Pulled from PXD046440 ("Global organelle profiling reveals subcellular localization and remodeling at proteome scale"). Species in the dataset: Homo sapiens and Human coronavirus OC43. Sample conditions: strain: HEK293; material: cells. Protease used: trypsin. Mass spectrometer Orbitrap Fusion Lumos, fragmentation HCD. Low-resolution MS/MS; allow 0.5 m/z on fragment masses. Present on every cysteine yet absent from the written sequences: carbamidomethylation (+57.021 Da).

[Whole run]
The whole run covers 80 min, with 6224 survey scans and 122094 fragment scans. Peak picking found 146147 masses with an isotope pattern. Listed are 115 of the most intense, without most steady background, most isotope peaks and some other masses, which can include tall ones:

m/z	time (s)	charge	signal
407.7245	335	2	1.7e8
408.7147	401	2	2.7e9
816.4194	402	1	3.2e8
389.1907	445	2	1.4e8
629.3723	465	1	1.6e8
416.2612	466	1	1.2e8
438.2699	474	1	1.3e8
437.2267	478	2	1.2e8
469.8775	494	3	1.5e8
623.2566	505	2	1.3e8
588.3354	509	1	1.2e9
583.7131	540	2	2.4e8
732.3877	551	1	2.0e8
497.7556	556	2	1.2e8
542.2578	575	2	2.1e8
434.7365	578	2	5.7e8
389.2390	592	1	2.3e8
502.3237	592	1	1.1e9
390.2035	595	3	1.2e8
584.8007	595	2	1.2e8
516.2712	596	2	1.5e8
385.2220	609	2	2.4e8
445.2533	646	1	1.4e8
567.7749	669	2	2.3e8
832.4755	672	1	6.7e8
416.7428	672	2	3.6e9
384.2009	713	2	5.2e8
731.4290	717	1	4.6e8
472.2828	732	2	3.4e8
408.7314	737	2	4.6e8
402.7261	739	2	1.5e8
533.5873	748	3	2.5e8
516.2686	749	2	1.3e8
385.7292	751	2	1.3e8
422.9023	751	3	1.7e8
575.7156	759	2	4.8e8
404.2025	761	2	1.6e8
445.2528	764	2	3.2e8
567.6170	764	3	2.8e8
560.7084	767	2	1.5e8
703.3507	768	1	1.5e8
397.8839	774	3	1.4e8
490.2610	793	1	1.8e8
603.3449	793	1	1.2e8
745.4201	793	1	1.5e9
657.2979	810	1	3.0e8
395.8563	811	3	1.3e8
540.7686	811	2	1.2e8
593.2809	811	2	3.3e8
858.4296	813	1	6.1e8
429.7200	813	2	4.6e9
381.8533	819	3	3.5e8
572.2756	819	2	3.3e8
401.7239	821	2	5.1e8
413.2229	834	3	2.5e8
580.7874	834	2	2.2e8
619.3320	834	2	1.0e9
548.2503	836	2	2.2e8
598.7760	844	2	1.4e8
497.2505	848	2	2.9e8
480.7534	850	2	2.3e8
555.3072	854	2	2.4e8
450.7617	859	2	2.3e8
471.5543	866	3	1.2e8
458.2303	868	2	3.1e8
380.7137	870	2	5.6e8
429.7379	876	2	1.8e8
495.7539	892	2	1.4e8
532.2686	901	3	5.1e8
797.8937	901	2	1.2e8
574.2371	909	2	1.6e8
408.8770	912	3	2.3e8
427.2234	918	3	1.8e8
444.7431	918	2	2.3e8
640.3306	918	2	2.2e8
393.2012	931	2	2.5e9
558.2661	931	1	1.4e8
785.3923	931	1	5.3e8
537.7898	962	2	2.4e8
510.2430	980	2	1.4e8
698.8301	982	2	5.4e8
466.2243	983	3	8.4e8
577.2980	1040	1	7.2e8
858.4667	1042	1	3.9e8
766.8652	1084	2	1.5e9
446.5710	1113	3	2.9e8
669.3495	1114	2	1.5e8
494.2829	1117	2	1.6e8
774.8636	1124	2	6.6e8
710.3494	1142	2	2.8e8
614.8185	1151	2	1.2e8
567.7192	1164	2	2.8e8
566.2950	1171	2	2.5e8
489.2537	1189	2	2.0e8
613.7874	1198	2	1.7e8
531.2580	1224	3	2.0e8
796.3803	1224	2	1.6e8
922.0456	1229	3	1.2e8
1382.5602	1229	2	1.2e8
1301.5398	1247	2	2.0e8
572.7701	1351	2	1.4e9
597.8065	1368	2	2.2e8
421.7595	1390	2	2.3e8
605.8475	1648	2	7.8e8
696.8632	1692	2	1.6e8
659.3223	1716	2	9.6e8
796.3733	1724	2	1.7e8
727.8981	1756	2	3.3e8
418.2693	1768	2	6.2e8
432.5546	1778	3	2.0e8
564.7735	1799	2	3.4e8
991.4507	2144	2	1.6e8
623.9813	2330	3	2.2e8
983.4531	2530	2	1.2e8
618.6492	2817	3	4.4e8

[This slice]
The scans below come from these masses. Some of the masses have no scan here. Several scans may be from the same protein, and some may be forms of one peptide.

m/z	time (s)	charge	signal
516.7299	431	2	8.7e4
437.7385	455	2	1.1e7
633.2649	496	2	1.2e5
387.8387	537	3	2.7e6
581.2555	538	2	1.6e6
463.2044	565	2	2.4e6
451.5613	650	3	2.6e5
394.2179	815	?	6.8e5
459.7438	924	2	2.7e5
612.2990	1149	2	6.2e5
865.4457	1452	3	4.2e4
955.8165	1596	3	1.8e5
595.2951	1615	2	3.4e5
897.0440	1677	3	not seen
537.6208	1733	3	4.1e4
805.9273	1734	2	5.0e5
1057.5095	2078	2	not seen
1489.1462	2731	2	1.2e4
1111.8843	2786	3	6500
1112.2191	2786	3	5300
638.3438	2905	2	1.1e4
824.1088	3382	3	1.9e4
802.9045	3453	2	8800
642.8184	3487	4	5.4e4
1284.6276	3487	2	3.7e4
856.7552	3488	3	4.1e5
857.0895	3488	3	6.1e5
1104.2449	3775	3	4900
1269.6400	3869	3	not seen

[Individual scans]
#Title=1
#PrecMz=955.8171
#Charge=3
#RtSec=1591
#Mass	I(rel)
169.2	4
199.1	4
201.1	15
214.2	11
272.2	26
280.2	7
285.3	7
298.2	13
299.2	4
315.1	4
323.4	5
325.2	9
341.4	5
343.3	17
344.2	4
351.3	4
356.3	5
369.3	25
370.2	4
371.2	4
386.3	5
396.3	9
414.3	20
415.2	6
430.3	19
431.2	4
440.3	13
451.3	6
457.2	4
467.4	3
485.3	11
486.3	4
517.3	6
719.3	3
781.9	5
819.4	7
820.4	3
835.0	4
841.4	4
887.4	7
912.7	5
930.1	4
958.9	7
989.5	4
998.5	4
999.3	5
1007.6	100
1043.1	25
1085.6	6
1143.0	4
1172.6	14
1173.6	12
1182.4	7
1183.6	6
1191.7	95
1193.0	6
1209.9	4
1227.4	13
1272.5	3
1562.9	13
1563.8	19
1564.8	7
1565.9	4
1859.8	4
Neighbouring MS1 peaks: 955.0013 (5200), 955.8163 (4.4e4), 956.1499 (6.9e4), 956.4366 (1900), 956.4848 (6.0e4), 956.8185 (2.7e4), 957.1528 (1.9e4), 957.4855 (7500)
Call: AEAAAAPTVAPGPAQPGHVSPTPATTSPGEK (0.99)
Interpreted peaks:
y4: 430.3
y5: 517.3
y7: 719.3
y9: 887.4
y11: 1085.6
y12: 1172.6
y16: 1562.9
y16++: 781.9
y19++: 930.1
b2: 201.1
b3: 272.2
b4: 343.3
b5: 414.3
b6: 485.3
b12: 1007.6
b4-H2O: 325.2
b5-H2O: 396.3
b12-H2O: 989.5
a5: 386.3
b5 13C: 415.2
y4 13C: 431.2
b6 13C: 486.3
y12 13C: 1173.6

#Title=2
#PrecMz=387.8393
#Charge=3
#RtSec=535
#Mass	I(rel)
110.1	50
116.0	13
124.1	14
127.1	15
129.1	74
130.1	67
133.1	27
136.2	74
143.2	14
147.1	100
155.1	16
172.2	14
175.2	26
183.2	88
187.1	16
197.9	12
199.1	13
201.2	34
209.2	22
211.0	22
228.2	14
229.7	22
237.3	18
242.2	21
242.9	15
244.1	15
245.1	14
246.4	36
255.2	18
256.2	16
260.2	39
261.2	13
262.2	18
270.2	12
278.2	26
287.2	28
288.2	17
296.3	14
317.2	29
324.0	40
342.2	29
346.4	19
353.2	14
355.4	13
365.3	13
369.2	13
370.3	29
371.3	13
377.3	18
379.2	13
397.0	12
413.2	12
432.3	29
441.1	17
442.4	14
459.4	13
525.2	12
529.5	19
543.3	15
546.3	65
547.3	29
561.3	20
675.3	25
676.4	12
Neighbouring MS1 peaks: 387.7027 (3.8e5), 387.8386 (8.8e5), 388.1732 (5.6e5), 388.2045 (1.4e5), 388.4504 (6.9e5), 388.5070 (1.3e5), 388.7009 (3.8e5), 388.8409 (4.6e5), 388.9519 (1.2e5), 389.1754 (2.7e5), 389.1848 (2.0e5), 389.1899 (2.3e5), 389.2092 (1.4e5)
Call: GM[+15.9949]HVCEDAVK (0.99)
Interpreted peaks:
y1: 147.1
y3: 317.2
y4: 432.3
y5: 561.3
b3: 342.2
b4: 441.1
y1-H2O: 129.1
y2-H2O: 228.2
b2-H2O: 187.1
imm. H: 110.1

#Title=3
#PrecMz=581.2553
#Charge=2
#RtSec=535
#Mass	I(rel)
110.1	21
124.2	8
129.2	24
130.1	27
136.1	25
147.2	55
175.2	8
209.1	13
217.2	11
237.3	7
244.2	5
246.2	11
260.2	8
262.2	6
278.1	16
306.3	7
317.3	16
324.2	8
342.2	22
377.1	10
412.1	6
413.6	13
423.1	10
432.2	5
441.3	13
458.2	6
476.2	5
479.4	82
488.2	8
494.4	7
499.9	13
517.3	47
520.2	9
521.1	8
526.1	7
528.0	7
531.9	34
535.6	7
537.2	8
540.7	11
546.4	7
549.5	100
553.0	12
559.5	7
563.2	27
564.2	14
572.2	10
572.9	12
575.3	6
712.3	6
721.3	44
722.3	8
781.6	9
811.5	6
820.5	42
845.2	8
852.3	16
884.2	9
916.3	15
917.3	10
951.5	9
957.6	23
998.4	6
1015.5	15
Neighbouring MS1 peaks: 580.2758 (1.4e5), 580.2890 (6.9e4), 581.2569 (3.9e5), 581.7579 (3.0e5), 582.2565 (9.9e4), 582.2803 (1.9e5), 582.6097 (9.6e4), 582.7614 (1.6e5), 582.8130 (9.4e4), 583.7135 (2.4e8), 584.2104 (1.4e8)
The same neutral mass as scan 2, at another charge and at about the same time. The peaks in common include scan 2's b3, b4, y1, y3 and y4.
Call: GM[+15.9949]HVCEDAVK (0.99)
Interpreted peaks:
y1: 147.2
y2: 246.2
y3: 317.3
y4: 432.2
y6: 721.3
y7: 820.5
y8: 957.6
y8++: 479.4
y9++: 553.0
b3: 342.2
b4: 441.3
b7: 845.2
b8: 916.3
b9: 1015.5
y1-H2O: 129.2
y1-NH3: 130.1
b3-H2O: 324.2
b6-H2O: 712.3
b9-NH3: 998.4
prec-H2O++: 572.2
imm. H: 110.1
y6 13C: 722.3
b8 13C: 917.3

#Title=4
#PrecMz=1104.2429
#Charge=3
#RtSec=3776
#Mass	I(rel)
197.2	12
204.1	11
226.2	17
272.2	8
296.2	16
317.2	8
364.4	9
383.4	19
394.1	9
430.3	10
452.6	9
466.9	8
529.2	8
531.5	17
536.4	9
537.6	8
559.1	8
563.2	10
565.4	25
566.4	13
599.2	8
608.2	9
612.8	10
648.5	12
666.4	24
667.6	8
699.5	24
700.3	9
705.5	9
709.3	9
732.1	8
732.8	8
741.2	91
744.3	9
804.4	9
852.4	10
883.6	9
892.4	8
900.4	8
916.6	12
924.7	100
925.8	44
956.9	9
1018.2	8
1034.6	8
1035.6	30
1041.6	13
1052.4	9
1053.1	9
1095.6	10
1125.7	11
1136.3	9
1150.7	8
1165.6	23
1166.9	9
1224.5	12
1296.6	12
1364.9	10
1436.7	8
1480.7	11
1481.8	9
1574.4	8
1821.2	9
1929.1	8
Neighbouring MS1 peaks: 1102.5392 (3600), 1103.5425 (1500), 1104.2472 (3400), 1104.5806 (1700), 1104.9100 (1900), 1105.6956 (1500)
Call: VPVVGITPSQM[+15.9949]VANAFCSAAQLQPQPATLLGK with an M+1 precursor (0.45); or VPVVGITPSQM[+15.9949]VAN[+0.9840]AFCSAAQLQPQPATLLGK (0.35); or VPVVGITPSQM[+15.9949]VANAFCSAAQ[+0.9840]LQPQPATLLGK (0.15)
Interpreted peaks for the leading candidate:
y2: 204.1
y3: 317.2
y4: 430.3
y5: 531.5
y7: 699.5
y9: 924.7
y11: 1165.6
y22++: 1166.9
b2: 197.2
b3: 296.2
b6: 565.4
b7: 666.4
b11: 1125.7
b14++: 705.5
b15: 1480.7
b15++: 741.2
y10-NH3: 1035.6
b7-H2O: 648.5
y10-H2O or y20-H2O++: 1034.6
y13 or y26-NH3++: 1364.9
b7 13C: 667.6
y7 13C: 700.3
y9 13C: 925.8
b15 13C: 1481.8

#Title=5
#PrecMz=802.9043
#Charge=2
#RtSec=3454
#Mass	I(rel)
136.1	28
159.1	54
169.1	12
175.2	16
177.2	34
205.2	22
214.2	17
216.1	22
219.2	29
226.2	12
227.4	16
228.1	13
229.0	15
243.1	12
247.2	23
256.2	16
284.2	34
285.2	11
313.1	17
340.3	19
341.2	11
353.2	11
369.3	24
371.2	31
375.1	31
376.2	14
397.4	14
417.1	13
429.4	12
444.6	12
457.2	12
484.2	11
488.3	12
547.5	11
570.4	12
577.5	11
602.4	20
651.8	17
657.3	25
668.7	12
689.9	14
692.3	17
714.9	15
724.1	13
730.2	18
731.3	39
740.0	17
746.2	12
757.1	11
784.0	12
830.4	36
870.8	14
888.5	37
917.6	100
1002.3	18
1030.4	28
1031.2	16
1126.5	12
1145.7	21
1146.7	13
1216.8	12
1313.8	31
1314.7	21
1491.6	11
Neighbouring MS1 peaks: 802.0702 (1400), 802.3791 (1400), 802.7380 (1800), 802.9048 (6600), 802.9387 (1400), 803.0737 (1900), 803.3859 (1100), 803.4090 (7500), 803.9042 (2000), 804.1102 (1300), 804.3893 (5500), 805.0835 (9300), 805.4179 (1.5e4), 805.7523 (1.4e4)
Call: GFSPADISVQ[+0.9840]WLQR (0.90); or GFSPADISVQWLQ[+0.9840]R (0.10)
Interpreted peaks for the leading candidate:
y1: 175.2
y4: 602.4
y5: 731.3
y6: 830.4
y7: 917.6
y8: 1030.4
y9: 1145.7
y10: 1216.8
y11: 1313.8
b2: 205.2
b4-H2O: 371.2
a2: 177.2
imm. W: 159.1
y9 13C: 1146.7
y11 13C: 1314.7

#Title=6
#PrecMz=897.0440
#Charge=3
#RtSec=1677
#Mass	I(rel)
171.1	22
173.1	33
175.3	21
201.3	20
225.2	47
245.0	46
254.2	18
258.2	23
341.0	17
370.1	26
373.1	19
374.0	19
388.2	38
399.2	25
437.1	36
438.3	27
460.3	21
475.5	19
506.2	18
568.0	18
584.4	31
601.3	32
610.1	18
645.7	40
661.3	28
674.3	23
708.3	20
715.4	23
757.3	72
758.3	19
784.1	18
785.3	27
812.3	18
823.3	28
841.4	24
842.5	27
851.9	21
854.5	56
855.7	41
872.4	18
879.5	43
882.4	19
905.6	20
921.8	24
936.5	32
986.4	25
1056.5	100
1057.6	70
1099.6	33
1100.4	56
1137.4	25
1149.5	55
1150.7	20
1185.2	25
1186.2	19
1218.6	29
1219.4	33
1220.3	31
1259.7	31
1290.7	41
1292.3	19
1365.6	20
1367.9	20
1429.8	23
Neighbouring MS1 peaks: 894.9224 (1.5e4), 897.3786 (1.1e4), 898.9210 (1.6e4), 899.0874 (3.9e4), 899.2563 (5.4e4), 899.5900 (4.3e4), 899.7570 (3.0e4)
Call: KFDESTDYICPM[+15.9949]EPSDGVSDSHR with an M+1 precursor (0.99)
Interpreted peaks:
y1: 175.3
y3: 399.2
y5: 601.3
y7: 757.3
y8: 872.4
y10: 1056.5
y13: 1429.8
y13++: 715.4
y15++: 851.9
y17+++: 661.3
y20++: 1149.5
b6: 708.3
b7: 823.3
b8: 986.4
b9: 1099.6
b10: 1259.7
b3-H2O: 373.1
y22+++ or y8-H2O: 854.5
y7 13C: 758.3
y10 13C: 1057.6

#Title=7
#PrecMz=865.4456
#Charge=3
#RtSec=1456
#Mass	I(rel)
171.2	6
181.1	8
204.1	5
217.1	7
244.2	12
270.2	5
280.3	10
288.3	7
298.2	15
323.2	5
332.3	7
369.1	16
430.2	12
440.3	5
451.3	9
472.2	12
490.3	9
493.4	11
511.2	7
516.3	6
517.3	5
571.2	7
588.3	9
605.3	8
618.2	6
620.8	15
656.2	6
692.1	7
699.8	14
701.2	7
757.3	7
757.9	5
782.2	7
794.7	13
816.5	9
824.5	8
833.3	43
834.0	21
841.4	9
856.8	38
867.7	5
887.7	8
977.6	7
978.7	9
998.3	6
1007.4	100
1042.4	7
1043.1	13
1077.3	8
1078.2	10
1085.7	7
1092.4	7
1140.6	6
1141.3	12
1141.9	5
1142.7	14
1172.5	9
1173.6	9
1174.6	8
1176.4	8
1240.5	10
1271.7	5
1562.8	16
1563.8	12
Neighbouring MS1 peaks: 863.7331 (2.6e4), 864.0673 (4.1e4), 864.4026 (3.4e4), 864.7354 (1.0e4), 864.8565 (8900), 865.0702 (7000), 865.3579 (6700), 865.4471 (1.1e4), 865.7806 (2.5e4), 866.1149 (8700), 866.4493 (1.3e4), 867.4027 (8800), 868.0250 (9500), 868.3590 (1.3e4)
Against scan 1, the neutral mass is about 271.11 Da lighter. The peaks in common include that scan's y4, y11, y12, y16 and y16++.
Call: AAAPTVAPGPAQPGHVSPTPATTSPGEK (0.90)
Interpreted peaks:
y4: 430.2
y6: 618.2
y11: 1085.7
y12: 1172.5
y13: 1271.7
y16: 1562.8
y16++: 782.2
y18+++: 588.3
y21++: 1007.4
y22++: 1042.4
y23++: 1092.4
y24++: 1142.7
b6: 511.2
b10: 833.3
b6-H2O: 493.4
y25+++ or b18-H2O++: 794.7
y16 13C: 1563.8

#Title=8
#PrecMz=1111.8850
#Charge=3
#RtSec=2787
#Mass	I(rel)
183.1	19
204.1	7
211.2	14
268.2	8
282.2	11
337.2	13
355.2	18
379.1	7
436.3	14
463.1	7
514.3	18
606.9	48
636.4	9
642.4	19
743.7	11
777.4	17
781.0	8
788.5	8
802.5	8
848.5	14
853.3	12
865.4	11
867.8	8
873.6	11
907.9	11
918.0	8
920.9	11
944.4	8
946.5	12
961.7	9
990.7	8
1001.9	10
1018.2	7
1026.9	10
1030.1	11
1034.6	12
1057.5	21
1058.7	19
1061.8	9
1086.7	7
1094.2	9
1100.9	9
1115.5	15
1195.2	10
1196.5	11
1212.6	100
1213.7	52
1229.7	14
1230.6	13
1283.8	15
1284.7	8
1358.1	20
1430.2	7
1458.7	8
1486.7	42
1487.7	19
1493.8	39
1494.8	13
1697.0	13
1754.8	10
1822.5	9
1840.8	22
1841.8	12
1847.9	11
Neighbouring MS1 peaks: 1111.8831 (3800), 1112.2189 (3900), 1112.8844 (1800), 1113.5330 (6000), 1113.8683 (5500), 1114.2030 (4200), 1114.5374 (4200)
Call: RLEDSSQQLGDQEPLGSPLAPGPLAQSVDSNK (0.90)
Interpreted peaks:
y4: 463.1
y7: 777.4
y8: 848.5
y9: 961.7
y11: 1115.5
y12: 1212.6
y12++: 606.9
y13: 1283.8
y13++: 642.4
y15: 1493.8
y19: 1847.9
b4: 514.3
b8: 944.4
b9: 1057.5
b11: 1229.7
b13: 1486.7
b15: 1697.0
b17: 1840.8
b17++: 920.9
b20++: 1061.8
a7: 788.5
a10: 1086.7
a13: 1458.7
y12 13C: 1213.7
b11 13C: 1230.6
y13 13C: 1284.7
b13 13C: 1487.7
y15 13C: 1494.8
b17 13C: 1841.8

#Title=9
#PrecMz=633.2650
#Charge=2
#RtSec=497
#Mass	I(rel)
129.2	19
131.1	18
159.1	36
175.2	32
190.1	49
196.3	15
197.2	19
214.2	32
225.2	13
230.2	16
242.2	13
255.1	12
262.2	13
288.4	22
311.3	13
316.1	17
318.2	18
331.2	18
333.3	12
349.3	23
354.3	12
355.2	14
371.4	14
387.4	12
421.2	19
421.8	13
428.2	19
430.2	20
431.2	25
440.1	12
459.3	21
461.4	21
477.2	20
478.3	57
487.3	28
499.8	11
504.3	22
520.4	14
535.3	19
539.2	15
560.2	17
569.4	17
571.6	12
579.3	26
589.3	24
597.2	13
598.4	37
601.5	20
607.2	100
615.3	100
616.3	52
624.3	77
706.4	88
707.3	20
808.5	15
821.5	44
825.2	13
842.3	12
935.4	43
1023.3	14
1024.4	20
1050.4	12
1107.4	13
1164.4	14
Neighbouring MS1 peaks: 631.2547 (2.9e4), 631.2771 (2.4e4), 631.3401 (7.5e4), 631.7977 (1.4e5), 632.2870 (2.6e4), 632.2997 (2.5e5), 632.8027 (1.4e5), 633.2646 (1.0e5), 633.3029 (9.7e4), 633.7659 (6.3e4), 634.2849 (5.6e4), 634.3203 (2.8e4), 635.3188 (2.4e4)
Call: TGGDNDVEESSR (0.99)
Interpreted peaks:
y1: 175.2
y2: 262.2
y3: 349.3
y4: 478.3
y5: 607.2
y6: 706.4
y7: 821.5
y8: 935.4
y9: 1050.4
y10: 1107.4
y11: 1164.4
b2: 159.1
b4: 331.2
b6: 560.2
y5-H2O: 589.3
b5-NH3: 428.2
a2: 131.1
prec-H2O++: 624.3
y6 13C: 707.3

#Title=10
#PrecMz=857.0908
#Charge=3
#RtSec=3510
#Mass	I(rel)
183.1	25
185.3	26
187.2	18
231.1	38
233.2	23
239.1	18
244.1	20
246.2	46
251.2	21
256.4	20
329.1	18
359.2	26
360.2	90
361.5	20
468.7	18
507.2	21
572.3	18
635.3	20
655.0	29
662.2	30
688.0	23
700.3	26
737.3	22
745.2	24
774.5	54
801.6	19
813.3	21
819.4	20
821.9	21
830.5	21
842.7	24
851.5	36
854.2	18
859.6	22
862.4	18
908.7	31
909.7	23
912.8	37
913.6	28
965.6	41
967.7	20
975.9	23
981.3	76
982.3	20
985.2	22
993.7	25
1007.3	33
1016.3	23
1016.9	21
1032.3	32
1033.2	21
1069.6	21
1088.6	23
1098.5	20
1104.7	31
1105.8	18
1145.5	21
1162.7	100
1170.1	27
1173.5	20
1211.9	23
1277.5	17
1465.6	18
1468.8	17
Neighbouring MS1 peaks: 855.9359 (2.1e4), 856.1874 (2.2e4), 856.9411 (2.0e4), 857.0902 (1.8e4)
Call: DDEFTHLYTLIVRPDNTYEVK with an M+1 precursor (0.35); or DDEFTHLYTLIVRPDN[+0.9840]TYEVK (0.30)
Interpreted peaks for the leading candidate:
y2: 246.2
y13++: 774.5
y15++: 912.8
y16++: 981.3
y18+++: 737.3
y19++: 1170.1
b2: 231.1
b3: 360.2
b4: 507.2
b6: 745.2
b15++: 908.7
b17++: 1016.3
b20++: 1211.9
b18-H2O++: 1088.6
y8 or b16++: 965.6

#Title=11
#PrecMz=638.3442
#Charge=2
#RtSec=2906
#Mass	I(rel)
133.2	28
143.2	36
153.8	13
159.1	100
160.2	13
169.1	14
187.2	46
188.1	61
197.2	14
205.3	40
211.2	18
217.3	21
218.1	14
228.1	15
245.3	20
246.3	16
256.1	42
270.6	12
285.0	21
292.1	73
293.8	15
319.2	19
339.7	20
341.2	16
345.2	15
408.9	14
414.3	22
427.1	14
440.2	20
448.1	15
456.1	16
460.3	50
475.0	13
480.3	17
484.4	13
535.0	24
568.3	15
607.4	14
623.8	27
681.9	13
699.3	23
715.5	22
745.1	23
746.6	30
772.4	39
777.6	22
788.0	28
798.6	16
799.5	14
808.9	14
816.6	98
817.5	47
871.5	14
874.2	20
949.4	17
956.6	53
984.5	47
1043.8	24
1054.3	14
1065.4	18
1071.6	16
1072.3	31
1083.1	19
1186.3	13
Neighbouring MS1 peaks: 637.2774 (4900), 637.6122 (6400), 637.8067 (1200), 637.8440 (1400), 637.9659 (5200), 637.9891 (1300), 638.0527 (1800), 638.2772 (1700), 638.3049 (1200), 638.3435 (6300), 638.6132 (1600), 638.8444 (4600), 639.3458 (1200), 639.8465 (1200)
Call: unknown

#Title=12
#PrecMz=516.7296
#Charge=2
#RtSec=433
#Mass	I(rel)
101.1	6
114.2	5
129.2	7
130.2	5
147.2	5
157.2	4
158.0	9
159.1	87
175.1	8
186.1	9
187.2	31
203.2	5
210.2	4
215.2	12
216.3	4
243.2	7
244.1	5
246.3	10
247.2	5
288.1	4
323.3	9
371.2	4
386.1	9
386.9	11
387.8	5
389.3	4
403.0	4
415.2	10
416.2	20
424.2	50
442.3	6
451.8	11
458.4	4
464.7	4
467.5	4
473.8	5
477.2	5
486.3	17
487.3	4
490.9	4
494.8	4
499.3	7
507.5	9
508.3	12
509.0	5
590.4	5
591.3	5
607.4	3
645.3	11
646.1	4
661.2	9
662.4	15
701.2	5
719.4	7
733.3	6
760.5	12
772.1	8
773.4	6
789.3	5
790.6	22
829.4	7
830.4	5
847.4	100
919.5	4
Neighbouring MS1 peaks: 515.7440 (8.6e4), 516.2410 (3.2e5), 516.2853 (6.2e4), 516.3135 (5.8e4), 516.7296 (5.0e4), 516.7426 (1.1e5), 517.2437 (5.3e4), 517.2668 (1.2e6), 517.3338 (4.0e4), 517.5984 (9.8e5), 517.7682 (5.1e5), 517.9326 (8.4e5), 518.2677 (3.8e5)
Call: NANSCPVDR (0.99)
Interpreted peaks:
y1: 175.1
y3: 389.3
y4: 486.3
y6: 733.3
y7: 847.4
y7++: 424.2
b2: 186.1
y1-H2O: 157.2
y3-H2O: 371.2
y7-H2O: 829.4
y7-H2O++: 415.2
a2 or y1-NH3: 158.0
prec-H2O++: 507.5
y4 13C: 487.3

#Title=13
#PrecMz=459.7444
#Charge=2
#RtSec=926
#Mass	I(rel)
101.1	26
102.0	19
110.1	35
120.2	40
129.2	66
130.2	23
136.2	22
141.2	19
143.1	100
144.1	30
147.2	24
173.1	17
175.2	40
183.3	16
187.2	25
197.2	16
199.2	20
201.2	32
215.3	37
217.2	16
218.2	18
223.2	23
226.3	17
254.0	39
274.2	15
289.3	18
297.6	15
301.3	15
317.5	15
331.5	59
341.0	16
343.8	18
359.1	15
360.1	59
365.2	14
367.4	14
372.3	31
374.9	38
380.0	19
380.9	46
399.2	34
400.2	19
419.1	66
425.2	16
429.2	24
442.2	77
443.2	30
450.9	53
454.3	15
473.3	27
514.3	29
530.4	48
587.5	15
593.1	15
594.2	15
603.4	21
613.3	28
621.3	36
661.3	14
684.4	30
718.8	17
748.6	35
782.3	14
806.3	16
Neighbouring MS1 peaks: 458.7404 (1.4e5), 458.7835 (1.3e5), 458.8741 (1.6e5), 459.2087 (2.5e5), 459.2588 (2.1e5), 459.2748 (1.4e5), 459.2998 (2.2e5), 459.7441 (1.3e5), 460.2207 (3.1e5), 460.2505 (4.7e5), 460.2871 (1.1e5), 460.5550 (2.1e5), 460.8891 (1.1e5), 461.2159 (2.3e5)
Call: QLM[+15.9949]GLAGGR (0.99)
Interpreted peaks:
y1: 175.2
y3: 289.3
y4: 360.1
y5: 473.3
y6: 530.4
b4-NH3: 429.2
b6-NH3: 613.3
a1: 101.1
prec-H2O++: 450.9

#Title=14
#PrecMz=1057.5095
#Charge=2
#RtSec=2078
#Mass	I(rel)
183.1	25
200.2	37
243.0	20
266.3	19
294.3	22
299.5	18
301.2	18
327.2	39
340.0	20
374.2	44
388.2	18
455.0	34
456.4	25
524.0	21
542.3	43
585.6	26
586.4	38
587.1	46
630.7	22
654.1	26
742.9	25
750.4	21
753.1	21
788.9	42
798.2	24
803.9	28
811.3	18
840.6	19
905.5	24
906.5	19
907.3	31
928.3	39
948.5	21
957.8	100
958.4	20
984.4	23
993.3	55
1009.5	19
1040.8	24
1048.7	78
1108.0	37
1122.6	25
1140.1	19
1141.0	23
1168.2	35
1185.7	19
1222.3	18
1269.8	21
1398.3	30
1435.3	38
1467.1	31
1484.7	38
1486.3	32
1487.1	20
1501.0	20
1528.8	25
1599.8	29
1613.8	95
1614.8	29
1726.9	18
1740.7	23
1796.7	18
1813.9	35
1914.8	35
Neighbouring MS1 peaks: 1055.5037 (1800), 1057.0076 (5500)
Call: not identified

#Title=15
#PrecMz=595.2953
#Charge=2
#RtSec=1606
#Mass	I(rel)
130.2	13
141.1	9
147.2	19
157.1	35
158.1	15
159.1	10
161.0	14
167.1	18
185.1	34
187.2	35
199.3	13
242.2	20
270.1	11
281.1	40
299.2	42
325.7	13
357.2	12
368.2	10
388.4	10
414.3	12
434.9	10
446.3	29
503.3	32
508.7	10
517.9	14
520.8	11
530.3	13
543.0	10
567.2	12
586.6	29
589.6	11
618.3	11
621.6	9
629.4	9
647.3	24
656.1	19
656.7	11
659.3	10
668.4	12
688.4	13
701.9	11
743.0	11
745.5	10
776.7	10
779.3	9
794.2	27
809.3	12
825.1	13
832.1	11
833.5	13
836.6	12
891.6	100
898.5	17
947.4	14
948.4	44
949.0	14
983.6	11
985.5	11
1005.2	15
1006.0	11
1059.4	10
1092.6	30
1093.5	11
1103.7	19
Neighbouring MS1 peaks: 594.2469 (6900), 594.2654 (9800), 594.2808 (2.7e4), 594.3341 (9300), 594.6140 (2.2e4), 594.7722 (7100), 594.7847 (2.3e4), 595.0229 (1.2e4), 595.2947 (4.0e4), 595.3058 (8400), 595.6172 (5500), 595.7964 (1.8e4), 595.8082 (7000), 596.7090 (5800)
Call: PSNPFSGDLQK (0.99)
Interpreted peaks:
y1: 147.2
y3: 388.4
y4: 503.3
y6: 647.3
y7: 794.2
y8: 891.6
y8++: 446.3
y10: 1092.6
b2: 185.1
b3: 299.2
b2-H2O: 167.1
a2: 157.1
a4: 368.2
b3-H2O or y5++: 281.1
prec-H2O++: 586.6
y10 13C: 1093.5

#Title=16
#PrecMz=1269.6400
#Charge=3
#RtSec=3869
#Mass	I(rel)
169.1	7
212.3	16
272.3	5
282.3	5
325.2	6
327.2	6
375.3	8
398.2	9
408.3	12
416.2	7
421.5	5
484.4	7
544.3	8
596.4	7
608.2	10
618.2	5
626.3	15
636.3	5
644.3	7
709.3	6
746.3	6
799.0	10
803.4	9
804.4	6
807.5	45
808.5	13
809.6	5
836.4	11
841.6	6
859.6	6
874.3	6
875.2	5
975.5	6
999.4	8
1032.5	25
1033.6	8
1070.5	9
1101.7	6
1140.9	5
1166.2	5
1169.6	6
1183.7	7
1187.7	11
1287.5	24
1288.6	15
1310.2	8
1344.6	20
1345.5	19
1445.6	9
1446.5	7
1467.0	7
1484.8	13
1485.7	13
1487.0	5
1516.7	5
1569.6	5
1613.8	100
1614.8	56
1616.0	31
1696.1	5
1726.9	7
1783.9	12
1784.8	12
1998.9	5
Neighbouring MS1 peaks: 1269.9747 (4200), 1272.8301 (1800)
Call: EGSAAPLPLYTSPSLPNITLGLPATGPSAGTAGQQDAER with an M+1 precursor (0.95)
Interpreted peaks:
y3: 375.3
y5: 618.2
y6: 746.3
y7: 803.4
y8: 874.3
y9: 975.5
y10: 1032.5
y13: 1287.5
y13++: 644.3
y14: 1344.6
y15: 1445.6
y16: 1516.7
y17: 1613.8
y17++: 807.5
y18: 1726.9
y19: 1783.9
y27++: 1310.2
y34++: 1696.1
b5: 416.2
b7: 626.3
b9: 836.4
b12: 1187.7
b15: 1484.8
b31++: 1467.0
b2-H2O: 169.1
b4-H2O: 327.2
b5-H2O: 398.2
b7-H2O: 608.2
b12-H2O: 1169.6
y7 13C: 804.4
y10 13C: 1033.6
y13 13C: 1288.6
y14 13C: 1345.5
y15 13C: 1446.5
y17 13C: 1614.8
y19 13C: 1784.8

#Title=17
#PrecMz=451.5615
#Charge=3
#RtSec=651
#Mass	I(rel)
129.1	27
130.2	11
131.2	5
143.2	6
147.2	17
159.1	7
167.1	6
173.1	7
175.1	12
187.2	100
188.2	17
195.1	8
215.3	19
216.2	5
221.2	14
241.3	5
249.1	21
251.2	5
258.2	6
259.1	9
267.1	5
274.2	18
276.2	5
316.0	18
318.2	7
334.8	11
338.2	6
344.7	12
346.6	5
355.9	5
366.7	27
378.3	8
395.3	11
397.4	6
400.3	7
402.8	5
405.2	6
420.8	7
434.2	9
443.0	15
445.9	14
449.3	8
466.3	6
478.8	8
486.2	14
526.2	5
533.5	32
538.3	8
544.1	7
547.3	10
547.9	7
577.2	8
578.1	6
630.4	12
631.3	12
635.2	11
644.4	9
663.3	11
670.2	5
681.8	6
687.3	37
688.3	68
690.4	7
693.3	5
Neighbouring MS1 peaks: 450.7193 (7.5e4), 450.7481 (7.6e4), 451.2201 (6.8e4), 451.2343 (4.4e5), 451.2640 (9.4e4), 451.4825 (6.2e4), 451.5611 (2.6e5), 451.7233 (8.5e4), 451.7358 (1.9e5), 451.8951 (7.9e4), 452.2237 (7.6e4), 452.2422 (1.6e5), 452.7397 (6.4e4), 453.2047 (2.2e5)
Call: [-17.0265]-QHEAQLHEHIK (0.99)
Interpreted peaks:
y1: 147.2
y3: 397.4
y4: 526.2
y5: 663.3
b2: 249.1
b3: 378.3
b4: 449.3
b5: 577.2
b6: 690.4
b8++: 478.8
b9++: 547.3
y1-H2O: 129.1
b9-H2O++: 538.3
a2: 221.2
prec-H2O+++: 445.9

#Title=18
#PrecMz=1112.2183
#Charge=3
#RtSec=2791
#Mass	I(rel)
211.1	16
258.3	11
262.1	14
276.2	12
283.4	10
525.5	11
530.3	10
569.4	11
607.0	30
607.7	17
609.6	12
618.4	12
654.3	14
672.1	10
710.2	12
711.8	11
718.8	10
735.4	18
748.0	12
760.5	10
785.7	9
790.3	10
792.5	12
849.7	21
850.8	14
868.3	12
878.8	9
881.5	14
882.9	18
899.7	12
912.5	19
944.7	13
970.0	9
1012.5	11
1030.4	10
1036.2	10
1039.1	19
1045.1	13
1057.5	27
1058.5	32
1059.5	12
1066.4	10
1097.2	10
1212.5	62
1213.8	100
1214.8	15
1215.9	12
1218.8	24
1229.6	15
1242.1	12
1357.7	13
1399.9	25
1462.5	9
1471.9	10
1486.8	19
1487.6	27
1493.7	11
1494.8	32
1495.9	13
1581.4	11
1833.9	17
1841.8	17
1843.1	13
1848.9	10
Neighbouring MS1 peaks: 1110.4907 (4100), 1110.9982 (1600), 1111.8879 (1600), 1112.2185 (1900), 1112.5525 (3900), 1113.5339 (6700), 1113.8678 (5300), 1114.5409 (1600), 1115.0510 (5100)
Call: unassigned

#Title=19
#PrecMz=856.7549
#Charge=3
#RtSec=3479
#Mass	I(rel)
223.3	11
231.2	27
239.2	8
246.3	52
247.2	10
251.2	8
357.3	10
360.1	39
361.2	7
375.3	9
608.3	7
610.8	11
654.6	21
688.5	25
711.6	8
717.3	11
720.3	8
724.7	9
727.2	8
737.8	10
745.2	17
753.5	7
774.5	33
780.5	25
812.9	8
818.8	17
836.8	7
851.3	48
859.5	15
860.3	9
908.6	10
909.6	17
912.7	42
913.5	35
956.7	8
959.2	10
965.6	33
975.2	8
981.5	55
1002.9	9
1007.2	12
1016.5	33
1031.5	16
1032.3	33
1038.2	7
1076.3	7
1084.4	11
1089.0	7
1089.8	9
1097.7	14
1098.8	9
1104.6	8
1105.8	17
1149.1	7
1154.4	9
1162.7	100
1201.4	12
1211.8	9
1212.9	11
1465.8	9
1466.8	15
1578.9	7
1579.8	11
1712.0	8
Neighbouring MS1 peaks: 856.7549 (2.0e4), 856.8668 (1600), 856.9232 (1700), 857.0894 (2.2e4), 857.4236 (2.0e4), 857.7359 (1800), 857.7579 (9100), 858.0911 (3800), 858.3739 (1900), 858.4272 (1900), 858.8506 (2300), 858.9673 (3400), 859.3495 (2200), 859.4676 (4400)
Call: DDEFTHLYTLIVRPDNTYEVK (0.99)
Interpreted peaks:
y2: 246.3
y3: 375.3
y6: 753.5
y10++: 610.8
y13++: 774.5
y15++: 912.7
y16++: 981.5
y16+++: 654.6
y17++: 1031.5
y17+++: 688.5
y19+++: 780.5
y20+++: 818.8
b2: 231.2
b3: 360.1
b5: 608.3
b6: 745.2
b12++: 724.7
b15++: 908.6
b17++: 1016.5
b18++: 1097.7
b20++: 1211.8
y3-H2O: 357.3
b6-H2O: 727.2
b16-H2O++: 956.7
b17-H2O++: 1007.2
y8 or b16++: 965.6
y9-NH3 or b9-H2O: 1104.6
b3 13C: 361.2

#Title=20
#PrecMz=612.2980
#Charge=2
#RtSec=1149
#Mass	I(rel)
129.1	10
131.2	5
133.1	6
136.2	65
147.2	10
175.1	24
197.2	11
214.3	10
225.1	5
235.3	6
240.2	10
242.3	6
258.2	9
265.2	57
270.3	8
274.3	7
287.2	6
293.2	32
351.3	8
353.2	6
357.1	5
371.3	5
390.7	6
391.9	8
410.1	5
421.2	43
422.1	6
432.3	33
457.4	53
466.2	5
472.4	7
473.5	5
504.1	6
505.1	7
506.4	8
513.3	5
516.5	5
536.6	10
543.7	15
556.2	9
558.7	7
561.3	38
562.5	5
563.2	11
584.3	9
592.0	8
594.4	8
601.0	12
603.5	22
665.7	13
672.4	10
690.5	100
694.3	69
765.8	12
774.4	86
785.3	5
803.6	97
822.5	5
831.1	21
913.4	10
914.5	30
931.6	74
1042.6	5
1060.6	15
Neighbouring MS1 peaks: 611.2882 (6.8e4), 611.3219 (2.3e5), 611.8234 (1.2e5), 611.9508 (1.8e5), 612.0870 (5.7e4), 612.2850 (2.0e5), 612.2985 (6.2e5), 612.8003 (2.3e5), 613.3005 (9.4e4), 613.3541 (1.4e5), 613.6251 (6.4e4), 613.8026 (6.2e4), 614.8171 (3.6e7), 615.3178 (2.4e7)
Call: YEQIEEGTVR (0.99)
Interpreted peaks:
y1: 175.1
y2: 274.3
y4: 432.3
y5: 561.3
y6: 690.5
y7: 803.6
y8: 931.6
y8++: 466.2
y9: 1060.6
b2: 293.2
b3: 421.2
y6-H2O: 672.4
y8-NH3: 914.5
y8-H2O++: 457.4
y9-H2O: 1042.6
b6-H2O: 774.4
a2: 265.2
a4: 506.4
prec-H2O++: 603.5
b3 13C: 422.1
y5 13C: 562.5

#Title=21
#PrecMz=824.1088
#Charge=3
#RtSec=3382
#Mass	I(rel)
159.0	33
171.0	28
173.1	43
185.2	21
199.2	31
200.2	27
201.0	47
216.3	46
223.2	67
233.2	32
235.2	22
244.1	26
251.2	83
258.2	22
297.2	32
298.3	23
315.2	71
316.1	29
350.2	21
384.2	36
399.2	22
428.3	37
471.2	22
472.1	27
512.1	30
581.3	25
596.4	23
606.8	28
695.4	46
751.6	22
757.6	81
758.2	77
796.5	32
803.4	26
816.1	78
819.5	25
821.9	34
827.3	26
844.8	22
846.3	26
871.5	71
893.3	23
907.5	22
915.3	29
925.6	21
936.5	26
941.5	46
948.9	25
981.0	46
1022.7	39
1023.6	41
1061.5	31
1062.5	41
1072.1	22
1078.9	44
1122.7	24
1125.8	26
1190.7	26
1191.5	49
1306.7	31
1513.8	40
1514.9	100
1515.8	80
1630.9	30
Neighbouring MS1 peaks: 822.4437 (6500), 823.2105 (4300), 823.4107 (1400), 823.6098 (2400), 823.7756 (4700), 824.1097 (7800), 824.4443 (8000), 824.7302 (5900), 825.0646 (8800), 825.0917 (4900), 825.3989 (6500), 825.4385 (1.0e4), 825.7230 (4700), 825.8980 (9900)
Call: NTVLLTWKPPEPAPETPFIYR with an M+1 precursor (0.55)
Interpreted peaks:
y5: 695.4
y6: 796.5
y7: 925.6
y8: 1022.7
y8++: 512.1
y10: 1190.7
y13: 1513.8
y13++: 757.6
y14++: 821.9
b2: 216.3
b3: 315.2
b4: 428.3
b17++: 936.5
y7-H2O: 907.5
b2-NH3: 199.2
a10: 1122.7
imm. W: 159.0

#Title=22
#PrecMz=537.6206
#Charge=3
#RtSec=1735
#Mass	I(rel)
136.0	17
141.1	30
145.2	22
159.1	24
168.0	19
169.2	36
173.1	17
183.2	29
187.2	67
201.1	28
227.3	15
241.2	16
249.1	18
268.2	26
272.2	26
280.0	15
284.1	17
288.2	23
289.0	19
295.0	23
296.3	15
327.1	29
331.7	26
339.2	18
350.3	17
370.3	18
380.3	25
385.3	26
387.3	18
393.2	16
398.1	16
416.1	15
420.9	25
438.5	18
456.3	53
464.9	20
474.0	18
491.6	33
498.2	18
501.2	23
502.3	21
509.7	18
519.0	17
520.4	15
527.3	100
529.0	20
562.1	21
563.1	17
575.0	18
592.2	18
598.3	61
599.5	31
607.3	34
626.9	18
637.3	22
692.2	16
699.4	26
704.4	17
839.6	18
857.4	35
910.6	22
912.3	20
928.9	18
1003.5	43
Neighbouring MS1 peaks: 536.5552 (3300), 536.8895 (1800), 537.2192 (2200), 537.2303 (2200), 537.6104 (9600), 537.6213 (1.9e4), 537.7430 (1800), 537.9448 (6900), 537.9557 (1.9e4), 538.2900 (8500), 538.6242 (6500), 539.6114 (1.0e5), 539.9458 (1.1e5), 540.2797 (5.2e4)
Call: GEAGTPVAAGTTAAAIPR (0.99)
Interpreted peaks:
y2: 272.2
y3: 385.3
y4: 456.3
y5: 527.3
y7: 699.4
y7++: 350.3
y9: 857.4
y10++: 464.9
b2: 187.2
b5: 416.1
b11: 912.3
a2: 159.1
y6 or y13++: 598.3

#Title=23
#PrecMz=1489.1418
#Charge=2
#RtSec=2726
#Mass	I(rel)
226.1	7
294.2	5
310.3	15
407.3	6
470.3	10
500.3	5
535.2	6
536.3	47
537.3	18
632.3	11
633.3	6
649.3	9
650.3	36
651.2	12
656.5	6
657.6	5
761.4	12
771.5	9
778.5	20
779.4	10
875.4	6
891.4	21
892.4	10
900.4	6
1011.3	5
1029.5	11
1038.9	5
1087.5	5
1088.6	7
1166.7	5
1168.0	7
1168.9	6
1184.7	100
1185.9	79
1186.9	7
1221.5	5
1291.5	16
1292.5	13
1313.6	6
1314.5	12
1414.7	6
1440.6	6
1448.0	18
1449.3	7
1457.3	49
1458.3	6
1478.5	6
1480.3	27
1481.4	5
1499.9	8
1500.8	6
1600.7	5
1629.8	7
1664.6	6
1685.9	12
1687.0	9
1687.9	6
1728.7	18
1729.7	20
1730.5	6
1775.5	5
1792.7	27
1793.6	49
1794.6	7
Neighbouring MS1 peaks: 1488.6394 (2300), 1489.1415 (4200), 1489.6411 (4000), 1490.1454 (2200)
Call: KPEDWDEEM[+15.9949]DGEWEPPVIQNPEYK with an M+1 precursor (0.40)
Interpreted peaks:
y2: 310.3
y4: 536.3
y5: 650.3
y6: 778.5
y7: 891.4
y9: 1087.5
y10: 1184.7
y11: 1313.6
y12: 1499.9
y14: 1685.9
y17++: 1038.9
b2: 226.1
b4: 470.3
b5: 656.5
b6: 771.5
b7: 900.4
b8: 1029.5
b10: 1291.5
b14: 1792.7
y5-H2O: 632.3
y6-NH3: 761.4
y10-H2O: 1166.7
b14-NH3: 1775.5
y4 13C: 537.3
y5 13C: 651.2
y6 13C: 779.4
y7 13C: 892.4
b10 13C: 1292.5
y12 13C: 1500.8
y14 13C: 1687.0

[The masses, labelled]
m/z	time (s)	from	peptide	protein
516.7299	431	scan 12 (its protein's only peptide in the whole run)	NANSCPVDR	PHRF1 (rests on one peptide)
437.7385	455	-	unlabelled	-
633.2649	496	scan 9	TGGDNDVEESSR	BDP1
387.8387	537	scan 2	GM[+15.9949]HVCEDAVK	NUMBL
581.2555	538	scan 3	GM[+15.9949]HVCEDAVK	NUMBL
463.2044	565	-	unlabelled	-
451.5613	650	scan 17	[-17.0265]-QHEAQLHEHIK	HDAC4
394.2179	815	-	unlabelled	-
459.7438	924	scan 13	QLM[+15.9949]GLAGGR	HDAC4
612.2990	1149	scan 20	YEQIEEGTVR	OBSL1
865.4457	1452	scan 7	AAAPTVAPGPAQPGHVSPTPATTSPGEK	NUMBL
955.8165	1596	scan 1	AEAAAAPTVAPGPAQPGHVSPTPATTSPGEK	NUMBL
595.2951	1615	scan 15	PSNPFSGDLQK	NUMBL
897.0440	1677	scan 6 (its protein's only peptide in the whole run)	KFDESTDYICPM[+15.9949]EPSDGVSDSHR with an M+1 precursor	PPFIBP2 (rests on one peptide)
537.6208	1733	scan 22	GEAGTPVAAGTTAAAIPR	NUMBL
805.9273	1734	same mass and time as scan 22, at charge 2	GEAGTPVAAGTTAAAIPR	NUMBL
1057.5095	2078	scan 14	unlabelled	-
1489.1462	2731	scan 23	KPEDWDEEM[+15.9949]DGEWEPPVIQNPEYK with an M+1 precursor (only a guess)	CALR, if the peptide is right
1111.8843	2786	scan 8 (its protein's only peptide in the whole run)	RLEDSSQQLGDQEPLGSPLAPGPLAQSVDSNK	FOXRED2 (rests on one peptide)
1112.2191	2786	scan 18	unlabelled	-
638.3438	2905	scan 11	unlabelled	-
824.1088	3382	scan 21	NTVLLTWKPPEPAPETPFIYR with an M+1 precursor (uncertain)	OBSL1, if the peptide is right
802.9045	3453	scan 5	GFSPADISVQ[+0.9840]WLQR (site uncertain)	-
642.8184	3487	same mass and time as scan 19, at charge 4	DDEFTHLYTLIVRPDNTYEVK	CALR
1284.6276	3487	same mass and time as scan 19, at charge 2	DDEFTHLYTLIVRPDNTYEVK	CALR
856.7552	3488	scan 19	DDEFTHLYTLIVRPDNTYEVK	CALR
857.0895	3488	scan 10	DDEFTHLYTLIVRPDNTYEVK with an M+1 precursor (only a guess)	CALR, if the peptide is right
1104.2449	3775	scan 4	VPVVGITPSQM[+15.9949]VANAFCSAAQLQPQPATLLGK with an M+1 precursor (uncertain)	NUMBL
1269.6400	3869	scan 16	EGSAAPLPLYTSPSLPNITLGLPATGPSAGTAGQQDAER with an M+1 precursor	HDAC4

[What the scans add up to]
- Scans 1, 2, 3, 4, 7, 15 and 22: 6 peptides of Numb-like protein (NUMBL, Q9Y6R0). These scans cover residues 95-104, 244-292, 505-536 and 593-603 of its 609 residues.
- Scans 13, 16 and 17: 3 peptides of Histone deacetylase 4 (HDAC4, P56524). These scans cover residues 103-113, 337-375 and 959-967 of its 1084 residues.